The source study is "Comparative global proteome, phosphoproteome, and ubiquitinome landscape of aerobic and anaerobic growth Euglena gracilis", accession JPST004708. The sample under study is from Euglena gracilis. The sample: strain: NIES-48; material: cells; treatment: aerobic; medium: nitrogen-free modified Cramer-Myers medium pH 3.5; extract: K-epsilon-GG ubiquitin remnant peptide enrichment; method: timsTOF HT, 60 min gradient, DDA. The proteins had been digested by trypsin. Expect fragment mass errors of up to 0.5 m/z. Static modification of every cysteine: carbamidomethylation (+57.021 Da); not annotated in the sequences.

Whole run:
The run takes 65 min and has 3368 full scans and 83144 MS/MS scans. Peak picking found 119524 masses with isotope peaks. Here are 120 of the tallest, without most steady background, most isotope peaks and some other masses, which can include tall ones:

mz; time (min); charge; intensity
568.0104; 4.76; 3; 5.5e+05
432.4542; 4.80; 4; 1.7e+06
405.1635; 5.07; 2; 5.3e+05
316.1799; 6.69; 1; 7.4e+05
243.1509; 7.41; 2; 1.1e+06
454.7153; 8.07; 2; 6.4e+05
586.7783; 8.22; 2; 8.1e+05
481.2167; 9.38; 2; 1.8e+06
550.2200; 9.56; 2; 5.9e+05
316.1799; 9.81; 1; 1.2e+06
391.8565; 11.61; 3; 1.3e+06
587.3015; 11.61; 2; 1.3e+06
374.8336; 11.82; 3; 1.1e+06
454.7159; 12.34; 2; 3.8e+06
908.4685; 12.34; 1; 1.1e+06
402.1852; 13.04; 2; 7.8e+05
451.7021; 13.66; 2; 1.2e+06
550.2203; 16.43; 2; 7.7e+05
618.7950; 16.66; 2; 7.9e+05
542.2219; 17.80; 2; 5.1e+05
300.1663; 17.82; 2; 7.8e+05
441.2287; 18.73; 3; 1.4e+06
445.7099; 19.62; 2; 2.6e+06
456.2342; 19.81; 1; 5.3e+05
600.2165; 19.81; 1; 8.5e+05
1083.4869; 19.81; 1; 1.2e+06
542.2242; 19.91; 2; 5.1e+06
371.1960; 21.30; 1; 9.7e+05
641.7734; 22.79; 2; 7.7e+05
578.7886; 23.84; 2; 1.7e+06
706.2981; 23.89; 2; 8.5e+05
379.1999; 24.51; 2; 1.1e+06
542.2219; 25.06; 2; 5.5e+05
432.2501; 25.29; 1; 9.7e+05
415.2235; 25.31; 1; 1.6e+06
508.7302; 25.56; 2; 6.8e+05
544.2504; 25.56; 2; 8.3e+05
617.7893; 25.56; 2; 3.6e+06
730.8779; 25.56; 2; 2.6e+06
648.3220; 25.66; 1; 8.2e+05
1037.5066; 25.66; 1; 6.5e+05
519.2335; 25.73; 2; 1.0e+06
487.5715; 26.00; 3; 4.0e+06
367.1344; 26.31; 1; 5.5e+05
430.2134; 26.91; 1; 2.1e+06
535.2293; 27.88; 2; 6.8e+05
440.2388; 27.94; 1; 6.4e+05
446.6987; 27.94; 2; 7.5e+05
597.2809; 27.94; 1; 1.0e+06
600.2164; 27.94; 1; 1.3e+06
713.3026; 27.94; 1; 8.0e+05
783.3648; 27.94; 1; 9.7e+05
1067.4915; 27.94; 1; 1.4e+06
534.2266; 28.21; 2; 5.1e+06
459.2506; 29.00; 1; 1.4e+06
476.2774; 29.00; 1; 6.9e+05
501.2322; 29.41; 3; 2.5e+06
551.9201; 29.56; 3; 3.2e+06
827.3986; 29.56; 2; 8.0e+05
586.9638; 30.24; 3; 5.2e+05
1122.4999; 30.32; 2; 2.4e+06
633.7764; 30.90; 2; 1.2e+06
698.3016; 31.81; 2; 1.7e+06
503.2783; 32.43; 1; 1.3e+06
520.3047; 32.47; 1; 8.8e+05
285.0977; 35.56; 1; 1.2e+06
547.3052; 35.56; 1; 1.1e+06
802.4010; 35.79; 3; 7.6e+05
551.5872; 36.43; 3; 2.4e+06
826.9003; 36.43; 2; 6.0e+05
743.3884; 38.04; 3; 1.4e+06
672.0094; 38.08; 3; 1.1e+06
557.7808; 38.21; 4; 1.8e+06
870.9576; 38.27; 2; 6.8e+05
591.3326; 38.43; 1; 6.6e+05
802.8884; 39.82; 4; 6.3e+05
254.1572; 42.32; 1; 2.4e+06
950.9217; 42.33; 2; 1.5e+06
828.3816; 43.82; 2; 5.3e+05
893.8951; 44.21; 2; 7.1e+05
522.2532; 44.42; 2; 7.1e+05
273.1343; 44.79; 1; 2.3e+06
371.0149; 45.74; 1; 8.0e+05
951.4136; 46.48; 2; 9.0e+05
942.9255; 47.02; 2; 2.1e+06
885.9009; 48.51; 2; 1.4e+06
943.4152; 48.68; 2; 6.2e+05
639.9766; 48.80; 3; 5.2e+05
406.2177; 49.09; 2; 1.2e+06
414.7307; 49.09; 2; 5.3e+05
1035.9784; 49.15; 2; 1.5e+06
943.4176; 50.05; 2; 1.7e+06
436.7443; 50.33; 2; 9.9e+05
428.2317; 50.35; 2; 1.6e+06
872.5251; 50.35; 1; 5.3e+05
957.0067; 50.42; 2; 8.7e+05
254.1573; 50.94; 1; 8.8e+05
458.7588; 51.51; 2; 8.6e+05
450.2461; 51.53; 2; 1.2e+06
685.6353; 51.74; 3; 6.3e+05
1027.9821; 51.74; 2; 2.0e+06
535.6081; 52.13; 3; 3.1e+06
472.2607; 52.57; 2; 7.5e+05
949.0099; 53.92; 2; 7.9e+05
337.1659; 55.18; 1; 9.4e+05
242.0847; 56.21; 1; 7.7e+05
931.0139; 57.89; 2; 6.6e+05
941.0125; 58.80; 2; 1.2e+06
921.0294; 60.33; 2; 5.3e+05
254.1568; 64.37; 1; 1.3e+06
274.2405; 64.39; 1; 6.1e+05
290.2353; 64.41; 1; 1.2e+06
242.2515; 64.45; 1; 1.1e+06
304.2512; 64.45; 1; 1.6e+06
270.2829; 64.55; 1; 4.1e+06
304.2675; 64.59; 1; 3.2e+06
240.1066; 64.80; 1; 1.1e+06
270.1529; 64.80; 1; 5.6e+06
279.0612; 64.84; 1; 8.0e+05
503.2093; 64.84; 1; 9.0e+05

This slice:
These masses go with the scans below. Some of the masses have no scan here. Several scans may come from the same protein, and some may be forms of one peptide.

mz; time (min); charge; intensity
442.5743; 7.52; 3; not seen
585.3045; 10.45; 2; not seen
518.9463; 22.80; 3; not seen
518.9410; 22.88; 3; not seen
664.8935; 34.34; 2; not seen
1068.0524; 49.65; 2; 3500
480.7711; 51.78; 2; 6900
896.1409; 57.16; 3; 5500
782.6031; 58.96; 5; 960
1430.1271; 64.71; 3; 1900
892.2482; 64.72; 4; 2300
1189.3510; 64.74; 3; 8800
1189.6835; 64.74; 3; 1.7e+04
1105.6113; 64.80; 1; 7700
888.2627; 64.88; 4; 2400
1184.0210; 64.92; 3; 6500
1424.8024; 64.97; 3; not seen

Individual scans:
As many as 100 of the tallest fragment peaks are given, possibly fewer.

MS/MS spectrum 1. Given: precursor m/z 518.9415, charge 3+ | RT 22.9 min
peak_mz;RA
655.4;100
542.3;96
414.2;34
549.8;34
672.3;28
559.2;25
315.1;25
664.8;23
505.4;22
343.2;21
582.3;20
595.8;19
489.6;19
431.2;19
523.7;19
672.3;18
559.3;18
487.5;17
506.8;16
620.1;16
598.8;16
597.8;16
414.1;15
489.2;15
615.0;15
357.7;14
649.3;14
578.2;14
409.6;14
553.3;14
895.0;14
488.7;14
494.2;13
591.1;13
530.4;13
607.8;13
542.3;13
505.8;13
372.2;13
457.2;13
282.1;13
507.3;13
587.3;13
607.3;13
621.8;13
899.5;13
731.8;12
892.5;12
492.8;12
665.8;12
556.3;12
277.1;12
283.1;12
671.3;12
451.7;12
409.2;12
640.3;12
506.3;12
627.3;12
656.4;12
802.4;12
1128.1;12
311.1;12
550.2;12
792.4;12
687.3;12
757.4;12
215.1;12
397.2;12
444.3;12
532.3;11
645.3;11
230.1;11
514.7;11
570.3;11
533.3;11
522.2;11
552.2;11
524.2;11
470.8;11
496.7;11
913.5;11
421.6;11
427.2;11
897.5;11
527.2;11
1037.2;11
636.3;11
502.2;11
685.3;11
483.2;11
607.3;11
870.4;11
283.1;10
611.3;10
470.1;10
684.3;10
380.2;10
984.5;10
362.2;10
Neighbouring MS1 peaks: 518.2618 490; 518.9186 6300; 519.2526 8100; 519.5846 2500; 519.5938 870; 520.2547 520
Assignment: DIIDSNK[+114.0429]IQAPAR
Match confidence: 99%
Peak annotations: 343.2 y3 | 397.2 y4-NH3 | 414.2 y4 | 457.2 b4 | 507.3 b8++ | 542.3 y5 | 549.8 y9++ | 607.3 y10++ or b10++ | 655.4 y6 or b11++ | 897.5 y7

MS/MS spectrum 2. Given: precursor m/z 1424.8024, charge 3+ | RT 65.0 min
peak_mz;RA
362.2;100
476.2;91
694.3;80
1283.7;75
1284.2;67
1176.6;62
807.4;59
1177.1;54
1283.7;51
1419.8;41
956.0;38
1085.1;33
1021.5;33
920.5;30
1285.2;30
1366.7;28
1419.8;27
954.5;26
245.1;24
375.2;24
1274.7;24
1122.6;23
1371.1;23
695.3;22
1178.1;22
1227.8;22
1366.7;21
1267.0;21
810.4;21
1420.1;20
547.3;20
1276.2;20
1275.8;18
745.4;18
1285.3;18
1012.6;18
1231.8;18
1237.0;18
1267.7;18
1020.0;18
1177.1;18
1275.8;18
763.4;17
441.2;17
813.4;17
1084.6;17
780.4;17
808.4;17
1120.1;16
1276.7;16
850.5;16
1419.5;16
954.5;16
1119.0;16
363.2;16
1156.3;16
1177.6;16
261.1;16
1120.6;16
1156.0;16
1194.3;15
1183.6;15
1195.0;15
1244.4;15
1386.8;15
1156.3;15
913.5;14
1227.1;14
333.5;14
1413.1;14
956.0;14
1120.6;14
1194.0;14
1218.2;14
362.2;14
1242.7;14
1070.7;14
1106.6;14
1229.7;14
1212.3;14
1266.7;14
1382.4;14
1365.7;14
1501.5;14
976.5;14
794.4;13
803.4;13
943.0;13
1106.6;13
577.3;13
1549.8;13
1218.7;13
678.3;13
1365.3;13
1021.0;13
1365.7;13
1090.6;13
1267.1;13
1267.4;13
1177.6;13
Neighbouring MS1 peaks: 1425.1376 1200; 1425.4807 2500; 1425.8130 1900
Assignment: [-17.0265]-QPEAEGKIRGTLLLSLAFMEALTIYGLVVALAIIFANPFV
Match confidence: 90%
Peak annotations: 362.2 y3 | 476.2 y4 | 547.3 y5 | 577.3 b6-H2O | 694.3 y6 | 695.3 y6 13C | 745.4 b14++ | 807.4 y7 | 808.4 y7 13C | 920.5 y8 | 954.5 b18++ | 1020.0 b19++ | 1021.5 a10 | 1085.1 b20++ | 1120.1 b21++ | 1122.6 a11 | 1176.6 b22++ | 1218.2 b23-H2O++ | 1227.1 b23++ | 1274.7 y12 | 1275.8 y12 13C | 1283.7 b24++ | 1365.3 b25++ | 1549.8 b29++

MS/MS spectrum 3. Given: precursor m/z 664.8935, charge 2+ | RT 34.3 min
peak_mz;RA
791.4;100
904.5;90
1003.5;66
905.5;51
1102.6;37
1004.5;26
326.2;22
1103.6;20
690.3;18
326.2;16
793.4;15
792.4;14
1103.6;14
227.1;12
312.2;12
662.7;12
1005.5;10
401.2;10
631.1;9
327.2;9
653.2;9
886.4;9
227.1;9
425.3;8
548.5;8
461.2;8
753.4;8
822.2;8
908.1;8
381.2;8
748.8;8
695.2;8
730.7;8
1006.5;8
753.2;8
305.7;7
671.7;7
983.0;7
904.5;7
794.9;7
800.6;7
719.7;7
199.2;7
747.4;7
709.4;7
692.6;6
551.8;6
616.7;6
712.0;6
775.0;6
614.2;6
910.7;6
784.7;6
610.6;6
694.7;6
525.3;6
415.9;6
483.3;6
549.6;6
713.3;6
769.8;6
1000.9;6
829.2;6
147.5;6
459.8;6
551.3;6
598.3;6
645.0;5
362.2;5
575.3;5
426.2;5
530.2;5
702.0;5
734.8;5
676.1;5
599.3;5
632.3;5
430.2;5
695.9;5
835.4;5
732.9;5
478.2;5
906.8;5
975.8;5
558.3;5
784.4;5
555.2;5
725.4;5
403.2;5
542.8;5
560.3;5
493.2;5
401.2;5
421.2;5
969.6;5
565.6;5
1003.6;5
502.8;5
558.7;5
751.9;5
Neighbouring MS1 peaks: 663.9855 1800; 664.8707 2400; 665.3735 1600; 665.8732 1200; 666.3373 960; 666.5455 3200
Assignment: ILVVLTDNVQSK
Match confidence: 99%
Peak annotations: 199.2 a2 | 227.1 b2 | 326.2 b3 | 362.2 y3 | 425.3 b4 | 461.2 y4 | 558.3 y5-NH3 | 575.3 y5 | 690.3 y6 | 791.4 y7 | 792.4 y7 13C | 886.4 y8-H2O | 904.5 y8 | 1003.5 y9 | 1102.6 y10 | 1103.6 y10 13C

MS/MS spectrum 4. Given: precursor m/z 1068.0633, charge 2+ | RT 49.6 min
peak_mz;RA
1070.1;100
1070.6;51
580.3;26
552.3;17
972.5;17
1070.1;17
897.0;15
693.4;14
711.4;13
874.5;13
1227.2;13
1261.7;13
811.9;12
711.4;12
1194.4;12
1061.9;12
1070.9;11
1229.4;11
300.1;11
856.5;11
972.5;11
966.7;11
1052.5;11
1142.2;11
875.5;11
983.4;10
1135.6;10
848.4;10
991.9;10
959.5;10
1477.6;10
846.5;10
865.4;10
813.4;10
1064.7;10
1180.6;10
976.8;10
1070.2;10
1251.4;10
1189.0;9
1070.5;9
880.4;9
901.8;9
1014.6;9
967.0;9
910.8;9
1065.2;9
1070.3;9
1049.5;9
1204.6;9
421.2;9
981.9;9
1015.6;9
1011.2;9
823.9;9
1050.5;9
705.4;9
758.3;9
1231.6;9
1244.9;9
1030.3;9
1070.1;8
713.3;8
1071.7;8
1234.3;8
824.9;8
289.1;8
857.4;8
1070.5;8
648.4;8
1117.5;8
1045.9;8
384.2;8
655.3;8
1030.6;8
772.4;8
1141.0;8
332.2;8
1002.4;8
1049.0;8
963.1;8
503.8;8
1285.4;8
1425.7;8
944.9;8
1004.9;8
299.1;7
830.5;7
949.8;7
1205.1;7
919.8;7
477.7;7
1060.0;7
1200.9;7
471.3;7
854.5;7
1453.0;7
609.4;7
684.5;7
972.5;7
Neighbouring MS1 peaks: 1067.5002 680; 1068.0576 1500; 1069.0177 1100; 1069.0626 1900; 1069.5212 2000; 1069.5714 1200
Assignment: AGIGLSVIYGTMPTETINAAR
Match confidence: 90%
Peak annotations: 300.1 y3-NH3 | 384.2 a5 | 471.3 a6 | 552.3 y10++ | 580.3 b7-H2O | 693.4 b8-H2O | 711.4 b8 | 846.5 a9 | 856.5 b9-H2O | 874.5 b9 | 875.5 y8 | 972.5 y9 | 1014.6 b11-H2O | 1135.6 a12 | 1204.6 y11 | 1261.7 y12

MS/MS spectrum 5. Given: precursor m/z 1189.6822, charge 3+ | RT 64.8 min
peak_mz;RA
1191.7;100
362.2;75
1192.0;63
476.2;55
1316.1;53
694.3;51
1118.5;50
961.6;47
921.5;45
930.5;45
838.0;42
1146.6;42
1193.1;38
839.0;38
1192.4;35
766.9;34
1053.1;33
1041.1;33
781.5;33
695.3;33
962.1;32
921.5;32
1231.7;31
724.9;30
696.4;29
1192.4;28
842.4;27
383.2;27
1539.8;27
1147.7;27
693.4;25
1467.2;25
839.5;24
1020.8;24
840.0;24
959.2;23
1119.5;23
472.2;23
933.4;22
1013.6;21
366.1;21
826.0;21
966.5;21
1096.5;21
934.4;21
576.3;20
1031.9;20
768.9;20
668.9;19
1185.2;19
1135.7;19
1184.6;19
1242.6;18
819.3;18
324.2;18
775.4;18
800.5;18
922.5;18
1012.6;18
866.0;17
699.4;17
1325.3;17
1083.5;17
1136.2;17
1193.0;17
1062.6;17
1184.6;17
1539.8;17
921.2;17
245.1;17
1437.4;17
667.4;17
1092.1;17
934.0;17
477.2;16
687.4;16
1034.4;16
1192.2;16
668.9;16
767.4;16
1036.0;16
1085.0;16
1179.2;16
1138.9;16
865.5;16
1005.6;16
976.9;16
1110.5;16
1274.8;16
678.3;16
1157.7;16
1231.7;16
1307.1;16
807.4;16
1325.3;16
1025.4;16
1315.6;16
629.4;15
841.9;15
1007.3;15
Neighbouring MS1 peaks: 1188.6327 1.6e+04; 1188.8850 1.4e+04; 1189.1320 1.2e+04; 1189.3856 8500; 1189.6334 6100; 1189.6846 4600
Assignment: IRGTLLLSLAFM[+15.9949]EALTIYGLVVALAIIFANPFV as its M+1 isotope
Match confidence: 75%
Other contenders: anything else, probability 25%
Peak annotations: 362.2 y3 | 476.2 y4 | 477.2 y4 13C | 694.3 y6 | 766.9 b14++ | 767.4 b7 | 807.4 y7 | 921.5 b17-H2O++ | 930.5 b17++ | 1041.1 b19++ | 1146.6 b21++ | 1157.7 y11-H2O or a11 | 1231.7 b23++ | 1274.8 y12

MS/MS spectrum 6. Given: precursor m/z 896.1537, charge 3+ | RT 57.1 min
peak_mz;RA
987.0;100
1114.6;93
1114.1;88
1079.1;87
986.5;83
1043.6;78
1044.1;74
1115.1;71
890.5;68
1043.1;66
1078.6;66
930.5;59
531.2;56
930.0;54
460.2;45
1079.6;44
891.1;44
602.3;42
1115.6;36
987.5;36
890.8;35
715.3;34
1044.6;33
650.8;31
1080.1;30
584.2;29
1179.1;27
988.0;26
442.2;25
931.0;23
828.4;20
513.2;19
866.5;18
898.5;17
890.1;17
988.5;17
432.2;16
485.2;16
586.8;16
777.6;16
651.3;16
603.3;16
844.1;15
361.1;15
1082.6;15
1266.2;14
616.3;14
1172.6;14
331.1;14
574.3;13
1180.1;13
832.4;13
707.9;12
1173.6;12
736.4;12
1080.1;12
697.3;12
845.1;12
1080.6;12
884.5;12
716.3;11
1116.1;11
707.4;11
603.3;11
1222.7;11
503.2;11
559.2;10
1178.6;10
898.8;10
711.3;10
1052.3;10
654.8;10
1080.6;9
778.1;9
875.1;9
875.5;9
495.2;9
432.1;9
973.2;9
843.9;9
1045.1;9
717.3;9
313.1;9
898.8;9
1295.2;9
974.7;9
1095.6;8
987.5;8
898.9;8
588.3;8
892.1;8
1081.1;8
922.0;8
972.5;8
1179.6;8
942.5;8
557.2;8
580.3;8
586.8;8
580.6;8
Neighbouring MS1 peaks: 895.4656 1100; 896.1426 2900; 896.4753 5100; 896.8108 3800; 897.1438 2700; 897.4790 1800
Assignment: VGSSEAALLQM[+15.9949]LGIKPFFYGMAIVK
Match confidence: 99%
Peak annotations: 313.1 b4-H2O | 331.1 b4 | 442.2 b5-H2O | 460.2 b5 | 513.2 b6-H2O | 531.2 b6 | 584.2 b7-H2O | 586.8 y10++ | 602.3 b7 | 603.3 b7 13C | 650.8 y11++ | 697.3 b8-H2O | 707.4 y12++ | 715.3 b8 | 716.3 b8 13C | 828.4 b9 | 890.5 prec-H2O+++ | 930.5 y16++ | 987.0 y17++ | 1043.6 y18++ | 1079.1 y19++ | 1114.6 y20++ | 1172.6 y10 | 1173.6 y10 13C | 1178.6 y21++

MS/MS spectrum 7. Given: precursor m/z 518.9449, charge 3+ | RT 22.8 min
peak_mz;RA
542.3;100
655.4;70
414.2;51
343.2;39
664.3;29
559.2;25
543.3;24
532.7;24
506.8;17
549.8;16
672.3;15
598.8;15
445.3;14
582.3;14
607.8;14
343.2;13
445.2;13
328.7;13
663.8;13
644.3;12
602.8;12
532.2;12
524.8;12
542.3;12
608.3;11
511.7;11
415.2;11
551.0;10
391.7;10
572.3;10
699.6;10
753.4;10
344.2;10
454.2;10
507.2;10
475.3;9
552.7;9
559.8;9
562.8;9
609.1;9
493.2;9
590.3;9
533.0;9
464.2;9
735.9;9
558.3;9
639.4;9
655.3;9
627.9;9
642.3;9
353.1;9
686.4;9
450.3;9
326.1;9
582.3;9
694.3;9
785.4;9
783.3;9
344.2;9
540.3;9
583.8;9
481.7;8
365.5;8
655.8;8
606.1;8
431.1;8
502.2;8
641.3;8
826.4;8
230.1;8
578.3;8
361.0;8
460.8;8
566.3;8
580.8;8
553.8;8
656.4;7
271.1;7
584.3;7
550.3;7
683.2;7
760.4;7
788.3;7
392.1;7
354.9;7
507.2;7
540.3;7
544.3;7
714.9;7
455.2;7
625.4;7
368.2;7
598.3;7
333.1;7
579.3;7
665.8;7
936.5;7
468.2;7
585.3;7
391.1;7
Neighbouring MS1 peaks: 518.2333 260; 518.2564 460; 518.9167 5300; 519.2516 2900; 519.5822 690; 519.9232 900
Same precursor as scan 1 and at about the same time. Recurring here: scan 1's b8++, y3, y4, y5 and y9++.
Assignment: DIIDSNK[+114.0429]IQAPAR
Match confidence: 99%
Peak annotations: 343.2 y3 | 414.2 y4 | 415.2 y4 13C | 507.2 b8++ | 542.3 y5 | 549.8 y9++ | 641.3 b6-NH3 | 655.3 y6 or b11++ | 663.8 y11++

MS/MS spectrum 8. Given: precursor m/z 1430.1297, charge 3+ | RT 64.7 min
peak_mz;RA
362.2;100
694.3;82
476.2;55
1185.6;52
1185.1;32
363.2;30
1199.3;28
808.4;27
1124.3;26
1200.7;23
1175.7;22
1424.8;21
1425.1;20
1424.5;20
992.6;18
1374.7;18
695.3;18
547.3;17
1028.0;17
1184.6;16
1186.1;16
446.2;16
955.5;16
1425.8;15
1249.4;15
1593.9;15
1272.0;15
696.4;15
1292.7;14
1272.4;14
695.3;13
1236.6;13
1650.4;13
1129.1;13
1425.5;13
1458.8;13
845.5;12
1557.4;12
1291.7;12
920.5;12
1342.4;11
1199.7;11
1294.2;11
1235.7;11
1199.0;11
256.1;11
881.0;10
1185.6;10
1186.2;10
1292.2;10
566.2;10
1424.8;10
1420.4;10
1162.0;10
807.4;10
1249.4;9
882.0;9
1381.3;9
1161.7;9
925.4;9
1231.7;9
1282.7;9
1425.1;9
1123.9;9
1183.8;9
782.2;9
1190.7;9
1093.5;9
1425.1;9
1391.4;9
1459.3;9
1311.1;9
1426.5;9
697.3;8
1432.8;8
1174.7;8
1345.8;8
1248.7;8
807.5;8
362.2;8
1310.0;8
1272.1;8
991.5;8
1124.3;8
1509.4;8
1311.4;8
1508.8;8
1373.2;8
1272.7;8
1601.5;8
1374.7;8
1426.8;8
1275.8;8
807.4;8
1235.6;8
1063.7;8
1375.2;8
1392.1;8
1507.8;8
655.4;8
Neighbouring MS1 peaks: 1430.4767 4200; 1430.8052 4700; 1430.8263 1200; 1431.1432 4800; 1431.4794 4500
Against scan 2, the neutral mass is about 15.98 Da heavier. The peaks in common include scan 2's y3, y4, y5, y6, y7 and y8. Shifted by that mass, divided by the ion's charge: scan 2's b19++ to 1028.0, b24++ to 1291.7, b25++ to 1373.2, b29++ to 1557.4.
Assignment: [-17.0265]-QPEAEGKIRGTLLLSLAFM[+15.9949]EALTIYGLVVALAIIFANPFV
Match confidence: 90%
Peak annotations: 362.2 y3 | 476.2 y4 | 547.3 y5 | 694.3 y6 | 807.4 y7 | 808.4 a8 | 845.5 b16++ | 881.0 b17++ | 920.5 y8 | 991.5 y9 | 992.6 b9 | 1028.0 b19++ | 1175.7 y11 | 1185.1 b22++ | 1282.7 b24-H2O++ | 1291.7 b24++ | 1373.2 b25++ | 1507.8 b28++ | 1557.4 b29++

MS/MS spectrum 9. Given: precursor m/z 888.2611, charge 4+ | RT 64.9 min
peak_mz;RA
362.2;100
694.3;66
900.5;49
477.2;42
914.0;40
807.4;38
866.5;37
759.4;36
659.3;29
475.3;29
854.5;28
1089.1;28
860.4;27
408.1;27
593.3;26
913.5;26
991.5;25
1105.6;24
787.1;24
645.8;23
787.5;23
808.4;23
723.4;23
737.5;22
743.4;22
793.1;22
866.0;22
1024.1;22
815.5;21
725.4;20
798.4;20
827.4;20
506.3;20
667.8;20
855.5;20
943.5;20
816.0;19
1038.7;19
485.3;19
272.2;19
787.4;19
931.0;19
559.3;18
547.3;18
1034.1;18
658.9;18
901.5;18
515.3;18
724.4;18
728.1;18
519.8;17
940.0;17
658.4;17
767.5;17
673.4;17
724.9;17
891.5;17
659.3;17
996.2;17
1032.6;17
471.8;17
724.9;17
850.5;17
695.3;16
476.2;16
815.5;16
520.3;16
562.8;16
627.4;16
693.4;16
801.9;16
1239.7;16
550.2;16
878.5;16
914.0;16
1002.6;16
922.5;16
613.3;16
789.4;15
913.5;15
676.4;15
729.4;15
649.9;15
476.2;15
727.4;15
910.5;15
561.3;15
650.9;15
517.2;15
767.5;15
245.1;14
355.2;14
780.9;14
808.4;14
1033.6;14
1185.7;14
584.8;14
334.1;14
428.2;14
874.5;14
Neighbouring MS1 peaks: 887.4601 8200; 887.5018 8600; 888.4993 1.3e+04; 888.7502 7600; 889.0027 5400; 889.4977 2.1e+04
Relative to scan 2, this peptide measures about 722.37 Da lighter. Shared peaks include that scan's y3, y4, y5, y6 and y7. Moved by the same mass, divided by the ion's charge: that scan's b18++ to 593.3 (b11++ here), b19++ to 658.9 (b12++ here), b20++ to 723.4 (b13++ here), b22++ to 815.5 (b15++ here), b24++ to 922.5 (b17++ here).
Assignment: IRGTLLLSLAFMEALTIYGLVVALAIIFANPFV
Match confidence: 99%
Peak annotations: 362.2 y3 | 428.2 b4 | 476.2 y4 | 519.8 b10++ | 547.3 y5 | 593.3 b11++ | 658.9 b12++ | 676.4 y6-H2O | 694.3 y6 | 695.3 y6 13C | 723.4 b13++ | 759.4 b14++ | 767.5 b7 | 789.4 y7-H2O | 807.4 y7 | 808.4 y7 13C | 815.5 b15++ | 854.5 b8 | 855.5 b8 13C | 866.5 b16++ | 914.0 b17-H2O++ or b17-NH3++ | 922.5 b17++ | 991.5 y9 | 1032.6 b19++ | 1038.7 b10 | 1089.1 b20++ | 1185.7 b11

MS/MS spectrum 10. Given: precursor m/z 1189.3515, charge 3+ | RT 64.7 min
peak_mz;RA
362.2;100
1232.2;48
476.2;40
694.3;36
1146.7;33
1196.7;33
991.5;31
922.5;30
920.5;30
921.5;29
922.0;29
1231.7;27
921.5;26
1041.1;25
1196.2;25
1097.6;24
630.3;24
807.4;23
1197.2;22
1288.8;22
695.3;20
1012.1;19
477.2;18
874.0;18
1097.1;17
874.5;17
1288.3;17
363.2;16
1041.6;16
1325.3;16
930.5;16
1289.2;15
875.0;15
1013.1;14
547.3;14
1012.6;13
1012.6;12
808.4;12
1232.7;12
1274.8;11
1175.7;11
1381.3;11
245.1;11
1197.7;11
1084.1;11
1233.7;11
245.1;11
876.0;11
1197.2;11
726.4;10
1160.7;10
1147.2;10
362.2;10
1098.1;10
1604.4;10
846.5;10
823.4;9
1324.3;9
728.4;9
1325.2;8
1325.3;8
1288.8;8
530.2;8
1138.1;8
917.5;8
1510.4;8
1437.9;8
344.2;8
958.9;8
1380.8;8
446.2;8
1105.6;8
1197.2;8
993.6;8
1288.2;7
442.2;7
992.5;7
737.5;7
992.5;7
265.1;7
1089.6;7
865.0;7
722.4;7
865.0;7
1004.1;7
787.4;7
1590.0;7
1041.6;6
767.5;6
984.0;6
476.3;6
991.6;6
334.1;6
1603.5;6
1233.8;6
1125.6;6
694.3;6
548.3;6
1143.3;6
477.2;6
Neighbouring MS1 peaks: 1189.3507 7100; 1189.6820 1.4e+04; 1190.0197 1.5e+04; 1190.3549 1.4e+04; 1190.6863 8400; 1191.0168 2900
Relative to scan 9, the neutral mass is about 16.02 Da heavier. Shared peaks include that scan's b7, y3, y4, y5, y6, y7 and y9. Moved by the same mass, divided by the ion's charge: that scan's b15++ to 823.4, b17++ to 930.5, b19++ to 1041.1, b20++ to 1097.6.
Assignment: IRGTLLLSLAFM[+15.9949]EALTIYGLVVALAIIFANPFV
Match confidence: 99%
Peak annotations: 265.1 y2 | 344.2 y3-H2O | 362.2 y3 | 476.2 y4 | 530.2 y5-NH3 | 547.3 y5 | 548.3 y5 13C | 694.3 y6 | 695.3 y6 13C | 767.5 b7 | 807.4 y7 | 808.4 y7 13C | 823.4 b15++ | 865.0 b16-H2O++ | 874.0 b16++ | 920.5 y8 | 922.0 b17-NH3++ or b17-H2O++ | 930.5 b17++ | 991.5 y9 | 1012.1 b18++ | 1041.1 b19++ | 1097.6 b20++ | 1138.1 b21-NH3++ or b21-H2O++ | 1146.7 b21++ | 1175.7 y11 | 1196.7 b22++ | 1231.7 b23++ | 1274.8 y12 | 1288.3 b24++ | 1510.4 b28++

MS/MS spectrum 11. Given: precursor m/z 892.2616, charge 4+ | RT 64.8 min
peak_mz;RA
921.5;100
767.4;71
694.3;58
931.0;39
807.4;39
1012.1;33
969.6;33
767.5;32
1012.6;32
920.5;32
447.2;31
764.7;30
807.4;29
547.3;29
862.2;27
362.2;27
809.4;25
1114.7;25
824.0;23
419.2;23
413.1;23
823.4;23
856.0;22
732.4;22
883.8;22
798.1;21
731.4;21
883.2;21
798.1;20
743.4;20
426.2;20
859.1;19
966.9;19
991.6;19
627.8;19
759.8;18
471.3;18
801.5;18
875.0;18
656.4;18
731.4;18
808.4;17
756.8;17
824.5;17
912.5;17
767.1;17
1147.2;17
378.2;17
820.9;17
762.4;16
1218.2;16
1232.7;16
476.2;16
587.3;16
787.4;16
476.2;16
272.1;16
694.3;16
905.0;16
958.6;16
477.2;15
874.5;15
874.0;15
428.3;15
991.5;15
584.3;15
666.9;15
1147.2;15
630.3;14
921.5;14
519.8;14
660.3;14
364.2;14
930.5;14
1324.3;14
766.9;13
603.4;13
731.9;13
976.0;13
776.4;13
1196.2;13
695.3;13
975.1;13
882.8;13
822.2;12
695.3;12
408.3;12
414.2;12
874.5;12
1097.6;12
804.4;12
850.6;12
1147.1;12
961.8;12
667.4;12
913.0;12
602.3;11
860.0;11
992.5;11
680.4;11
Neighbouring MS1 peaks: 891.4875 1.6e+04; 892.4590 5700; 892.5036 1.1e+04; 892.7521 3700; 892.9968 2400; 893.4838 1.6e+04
The same neutral mass as scan 10, in a different charge state and at about the same time. The peaks in common include scan 10's b18++, y3, y4, y5, y6, y7, y8 and y9.
Assignment: IRGTLLLSLAFM[+15.9949]EALTIYGLVVALAIIFANPFV
Match confidence: 99%
Peak annotations: 362.2 y3 | 428.3 b4 | 476.2 y4 | 519.8 b10++ | 547.3 y5 | 666.9 b12++ | 694.3 y6 | 695.3 y6 13C | 731.4 b13++ | 767.1 b14++ | 767.4 b7 | 807.4 y7 | 808.4 y7 13C | 823.4 b15++ | 874.0 b16++ | 920.5 y8 | 921.5 y8 13C | 921.5 b17-H2O++ | 931.0 b17++ | 991.6 y9 | 992.5 y9 13C | 1012.1 b18++ | 1196.2 b22++

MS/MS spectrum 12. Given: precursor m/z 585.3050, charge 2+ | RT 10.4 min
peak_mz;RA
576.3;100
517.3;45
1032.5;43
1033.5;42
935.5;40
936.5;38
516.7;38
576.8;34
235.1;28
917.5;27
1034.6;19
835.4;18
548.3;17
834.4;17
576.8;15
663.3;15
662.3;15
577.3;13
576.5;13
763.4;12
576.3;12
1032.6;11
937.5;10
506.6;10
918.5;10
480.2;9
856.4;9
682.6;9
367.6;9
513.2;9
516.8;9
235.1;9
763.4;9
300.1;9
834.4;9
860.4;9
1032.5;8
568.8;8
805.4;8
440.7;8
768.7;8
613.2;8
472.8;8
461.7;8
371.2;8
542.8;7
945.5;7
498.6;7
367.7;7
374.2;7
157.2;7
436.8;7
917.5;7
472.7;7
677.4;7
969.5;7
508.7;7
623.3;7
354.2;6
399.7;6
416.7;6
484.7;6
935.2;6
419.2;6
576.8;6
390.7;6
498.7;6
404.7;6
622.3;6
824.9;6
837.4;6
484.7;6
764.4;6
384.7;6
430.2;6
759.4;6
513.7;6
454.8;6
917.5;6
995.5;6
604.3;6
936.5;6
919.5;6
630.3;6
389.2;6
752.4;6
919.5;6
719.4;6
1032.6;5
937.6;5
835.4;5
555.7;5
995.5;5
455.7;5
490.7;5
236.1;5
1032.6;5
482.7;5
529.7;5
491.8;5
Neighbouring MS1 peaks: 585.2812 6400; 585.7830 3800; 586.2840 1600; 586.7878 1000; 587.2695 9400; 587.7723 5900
Assignment: HPTATNPYIR
Match confidence: 99%
Peak annotations: 235.1 b2 | 389.2 b4-H2O | 480.2 a5 | 517.3 y9++ | 548.3 y4 | 576.3 prec-H2O++ | 604.3 b6-H2O | 622.3 b6 | 662.3 y5 | 719.4 b7 | 763.4 y6 | 764.4 y6 13C | 834.4 y7 | 917.5 y8-H2O | 935.5 y8 | 995.5 b9 | 1032.5 y9

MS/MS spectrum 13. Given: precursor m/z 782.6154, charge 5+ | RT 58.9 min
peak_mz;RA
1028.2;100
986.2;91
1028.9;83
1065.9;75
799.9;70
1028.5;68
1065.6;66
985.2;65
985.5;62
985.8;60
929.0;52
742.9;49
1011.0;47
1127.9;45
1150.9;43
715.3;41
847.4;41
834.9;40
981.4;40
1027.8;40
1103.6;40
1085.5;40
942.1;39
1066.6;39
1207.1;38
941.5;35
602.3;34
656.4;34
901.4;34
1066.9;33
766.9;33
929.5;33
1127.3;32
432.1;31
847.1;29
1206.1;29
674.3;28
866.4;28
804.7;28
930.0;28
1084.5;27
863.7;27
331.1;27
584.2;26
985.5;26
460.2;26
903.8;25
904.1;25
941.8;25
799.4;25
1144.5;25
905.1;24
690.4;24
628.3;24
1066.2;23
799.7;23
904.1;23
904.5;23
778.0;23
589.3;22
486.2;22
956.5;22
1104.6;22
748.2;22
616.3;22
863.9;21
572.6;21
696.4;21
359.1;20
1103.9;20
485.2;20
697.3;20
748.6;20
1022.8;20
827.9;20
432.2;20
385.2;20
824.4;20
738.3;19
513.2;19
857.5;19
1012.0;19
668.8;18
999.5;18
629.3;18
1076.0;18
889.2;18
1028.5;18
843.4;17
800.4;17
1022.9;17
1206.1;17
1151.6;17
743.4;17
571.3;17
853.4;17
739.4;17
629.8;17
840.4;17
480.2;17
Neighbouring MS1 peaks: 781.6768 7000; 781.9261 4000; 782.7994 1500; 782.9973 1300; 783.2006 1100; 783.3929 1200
Against scan 6, this peptide measures about 1222.60 Da heavier. The peaks in common include scan 6's b4, b5, b7 and b8.
Assignment: VGSSEAALLQMLGIKPFFYGMAIVKIYDKGEVYDR
Match confidence: 99%
Peak annotations: 331.1 b4 | 460.2 b5 | 513.2 b6-H2O | 584.2 b7-H2O | 602.3 b7 | 715.3 b8 | 738.3 y6 | 847.4 y21+++ | 866.4 y7 | 956.5 b10 | 981.4 y8 | 985.5 y25+++ | 1011.0 y17++ | 1028.2 y26+++ | 1065.9 y27+++ | 1103.6 y28+++ | 1127.3 y29+++ | 1144.5 y9 | 1150.9 y30+++ | 1206.1 y20++

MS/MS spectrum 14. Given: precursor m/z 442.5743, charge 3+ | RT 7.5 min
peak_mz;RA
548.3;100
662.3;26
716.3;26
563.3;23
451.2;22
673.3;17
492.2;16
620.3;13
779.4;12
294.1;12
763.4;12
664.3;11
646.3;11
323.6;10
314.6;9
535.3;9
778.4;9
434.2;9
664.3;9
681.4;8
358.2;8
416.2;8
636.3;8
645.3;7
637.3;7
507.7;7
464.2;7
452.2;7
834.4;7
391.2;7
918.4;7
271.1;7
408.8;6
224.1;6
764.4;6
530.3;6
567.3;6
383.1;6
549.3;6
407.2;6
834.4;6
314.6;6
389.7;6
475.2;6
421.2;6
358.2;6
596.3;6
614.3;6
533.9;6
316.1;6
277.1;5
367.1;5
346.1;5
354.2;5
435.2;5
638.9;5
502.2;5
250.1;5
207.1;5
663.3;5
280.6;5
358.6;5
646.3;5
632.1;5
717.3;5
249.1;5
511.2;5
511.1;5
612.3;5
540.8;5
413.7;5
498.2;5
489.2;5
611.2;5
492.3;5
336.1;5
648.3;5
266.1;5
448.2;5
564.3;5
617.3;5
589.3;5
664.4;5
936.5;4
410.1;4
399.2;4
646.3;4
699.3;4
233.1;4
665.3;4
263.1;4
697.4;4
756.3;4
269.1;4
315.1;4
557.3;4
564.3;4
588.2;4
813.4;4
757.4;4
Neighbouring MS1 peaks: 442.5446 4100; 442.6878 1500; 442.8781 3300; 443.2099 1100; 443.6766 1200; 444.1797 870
Relative to scan 12, this peptide measures about 156.11 Da heavier. Shared peaks include that scan's y4, y5, y6 and y7. Moved by the same mass: scan 12's b2 to 391.2 (b3 here), b6 to 778.4 (b7 here).
Assignment: RHPTATNPYIR
Match confidence: 99%
Peak annotations: 266.1 a2 | 294.1 b2 | 391.2 b3 | 434.2 y3-NH3 | 451.2 y3 | 452.2 y3 13C | 492.2 b4 | 548.3 y4 | 549.3 y4 13C | 563.3 b5 | 564.3 b5 13C | 646.3 b6-H2O | 662.3 y5 | 663.3 y5 13C | 664.3 b6 | 763.4 y6 | 764.4 y6 13C | 778.4 b7 | 834.4 y7

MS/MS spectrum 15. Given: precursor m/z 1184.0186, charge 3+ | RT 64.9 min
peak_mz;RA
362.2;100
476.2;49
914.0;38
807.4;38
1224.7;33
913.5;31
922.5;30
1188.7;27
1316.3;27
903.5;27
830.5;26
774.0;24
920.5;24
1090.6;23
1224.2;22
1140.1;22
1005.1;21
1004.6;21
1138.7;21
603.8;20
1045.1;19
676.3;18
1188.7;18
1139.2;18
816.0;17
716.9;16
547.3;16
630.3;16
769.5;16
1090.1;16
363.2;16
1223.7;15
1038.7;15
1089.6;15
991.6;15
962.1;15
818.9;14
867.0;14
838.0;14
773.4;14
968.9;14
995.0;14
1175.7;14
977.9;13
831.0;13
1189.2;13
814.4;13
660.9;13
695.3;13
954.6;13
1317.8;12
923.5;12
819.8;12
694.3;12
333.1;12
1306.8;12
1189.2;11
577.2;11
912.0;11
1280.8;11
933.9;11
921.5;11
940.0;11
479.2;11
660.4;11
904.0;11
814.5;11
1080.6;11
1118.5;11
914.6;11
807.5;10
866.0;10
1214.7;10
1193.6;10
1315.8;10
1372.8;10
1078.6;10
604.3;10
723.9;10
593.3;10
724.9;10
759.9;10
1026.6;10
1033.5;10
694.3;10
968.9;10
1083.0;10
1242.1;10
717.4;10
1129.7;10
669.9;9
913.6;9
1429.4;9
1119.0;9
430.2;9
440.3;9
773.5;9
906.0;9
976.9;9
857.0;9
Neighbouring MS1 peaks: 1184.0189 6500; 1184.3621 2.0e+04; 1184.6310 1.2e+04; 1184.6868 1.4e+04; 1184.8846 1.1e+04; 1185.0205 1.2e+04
Same neutral mass as scan 9, at another charge and at about the same time. Shared peaks include scan 9's b11++, b17++, y3, y4, y5, y6, y7 and y9.
Assignment: IRGTLLLSLAFMEALTIYGLVVALAIIFANPFV
Match confidence: 99%
Peak annotations: 362.2 y3 | 363.2 y3 13C | 476.2 y4 | 547.3 y5 | 593.3 b11++ | 676.3 y6-H2O | 694.3 y6 | 807.4 y7 | 866.0 b16++ | 913.5 b17-H2O++ | 920.5 y8 | 921.5 y8 13C | 922.5 b17++ | 991.6 y9 | 1038.7 b10 | 1138.7 b21++ | 1175.7 y11 | 1223.7 b23++ | 1315.8 b25++

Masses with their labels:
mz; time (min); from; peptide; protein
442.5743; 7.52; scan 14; RHPTATNPYIR; 60S large subunit ribosomal protein eL18 (A0A7L5NT31)
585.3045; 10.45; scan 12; HPTATNPYIR; 60S large subunit ribosomal protein eL18 (A0A7L5NT31)
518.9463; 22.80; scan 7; DIIDSNK[+114.0429]IQAPAR; 60S large subunit ribosomal protein uL10 (A0A7L5NT17)
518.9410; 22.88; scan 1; DIIDSNK[+114.0429]IQAPAR; 60S large subunit ribosomal protein uL10 (A0A7L5NT17)
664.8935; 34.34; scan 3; ILVVLTDNVQSK; 60S large subunit ribosomal protein uL10 (A0A7L5NT17)
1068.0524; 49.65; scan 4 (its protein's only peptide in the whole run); AGIGLSVIYGTMPTETINAAR; coproporphyrinogen oxidase (F5BT22) (rests on one peptide)
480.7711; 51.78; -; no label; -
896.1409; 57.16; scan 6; VGSSEAALLQM[+15.9949]LGIKPFFYGMAIVK; 60S large subunit ribosomal protein uL10 (A0A7L5NT17)
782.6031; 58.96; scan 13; VGSSEAALLQMLGIKPFFYGMAIVKIYDKGEVYDR; 60S large subunit ribosomal protein uL10 (A0A7L5NT17)
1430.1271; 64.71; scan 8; [-17.0265]-QPEAEGKIRGTLLLSLAFM[+15.9949]EALTIYGLVVALAIIFANPFV; atpH
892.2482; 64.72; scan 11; IRGTLLLSLAFM[+15.9949]EALTIYGLVVALAIIFANPFV; atpH
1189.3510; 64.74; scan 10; IRGTLLLSLAFM[+15.9949]EALTIYGLVVALAIIFANPFV; atpH
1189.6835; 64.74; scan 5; IRGTLLLSLAFM[+15.9949]EALTIYGLVVALAIIFANPFV as its M+1 isotope (uncertain); atpH, if the peptide is right
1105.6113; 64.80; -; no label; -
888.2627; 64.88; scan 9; IRGTLLLSLAFMEALTIYGLVVALAIIFANPFV; atpH
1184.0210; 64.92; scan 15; IRGTLLLSLAFMEALTIYGLVVALAIIFANPFV; atpH
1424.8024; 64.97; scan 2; [-17.0265]-QPEAEGKIRGTLLLSLAFMEALTIYGLVVALAIIFANPFV; atpH

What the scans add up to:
- Scans 1, 3, 6, 7 and 13: 4 peptides of 60S large subunit ribosomal protein uL10 (A0A7L5NT17, Euglena gracilis). These scans cover residues 48-59, 128-140 and 195-229 of its 348 residues.
- Scans 2, 8, 9, 10, 11 and 15: 2 peptides of ATP synthase subunit c, chloroplastic (atpH, P10603, Euglena gracilis). These scans cover residues 42-81 of its 81 residues. Scan 5 may belong here too.
- Scans 12 and 14: 2 peptides of 60S large subunit ribosomal protein eL18 (A0A7L5NT31, Euglena gracilis). These scans cover residues 15-25 of its 193 residues.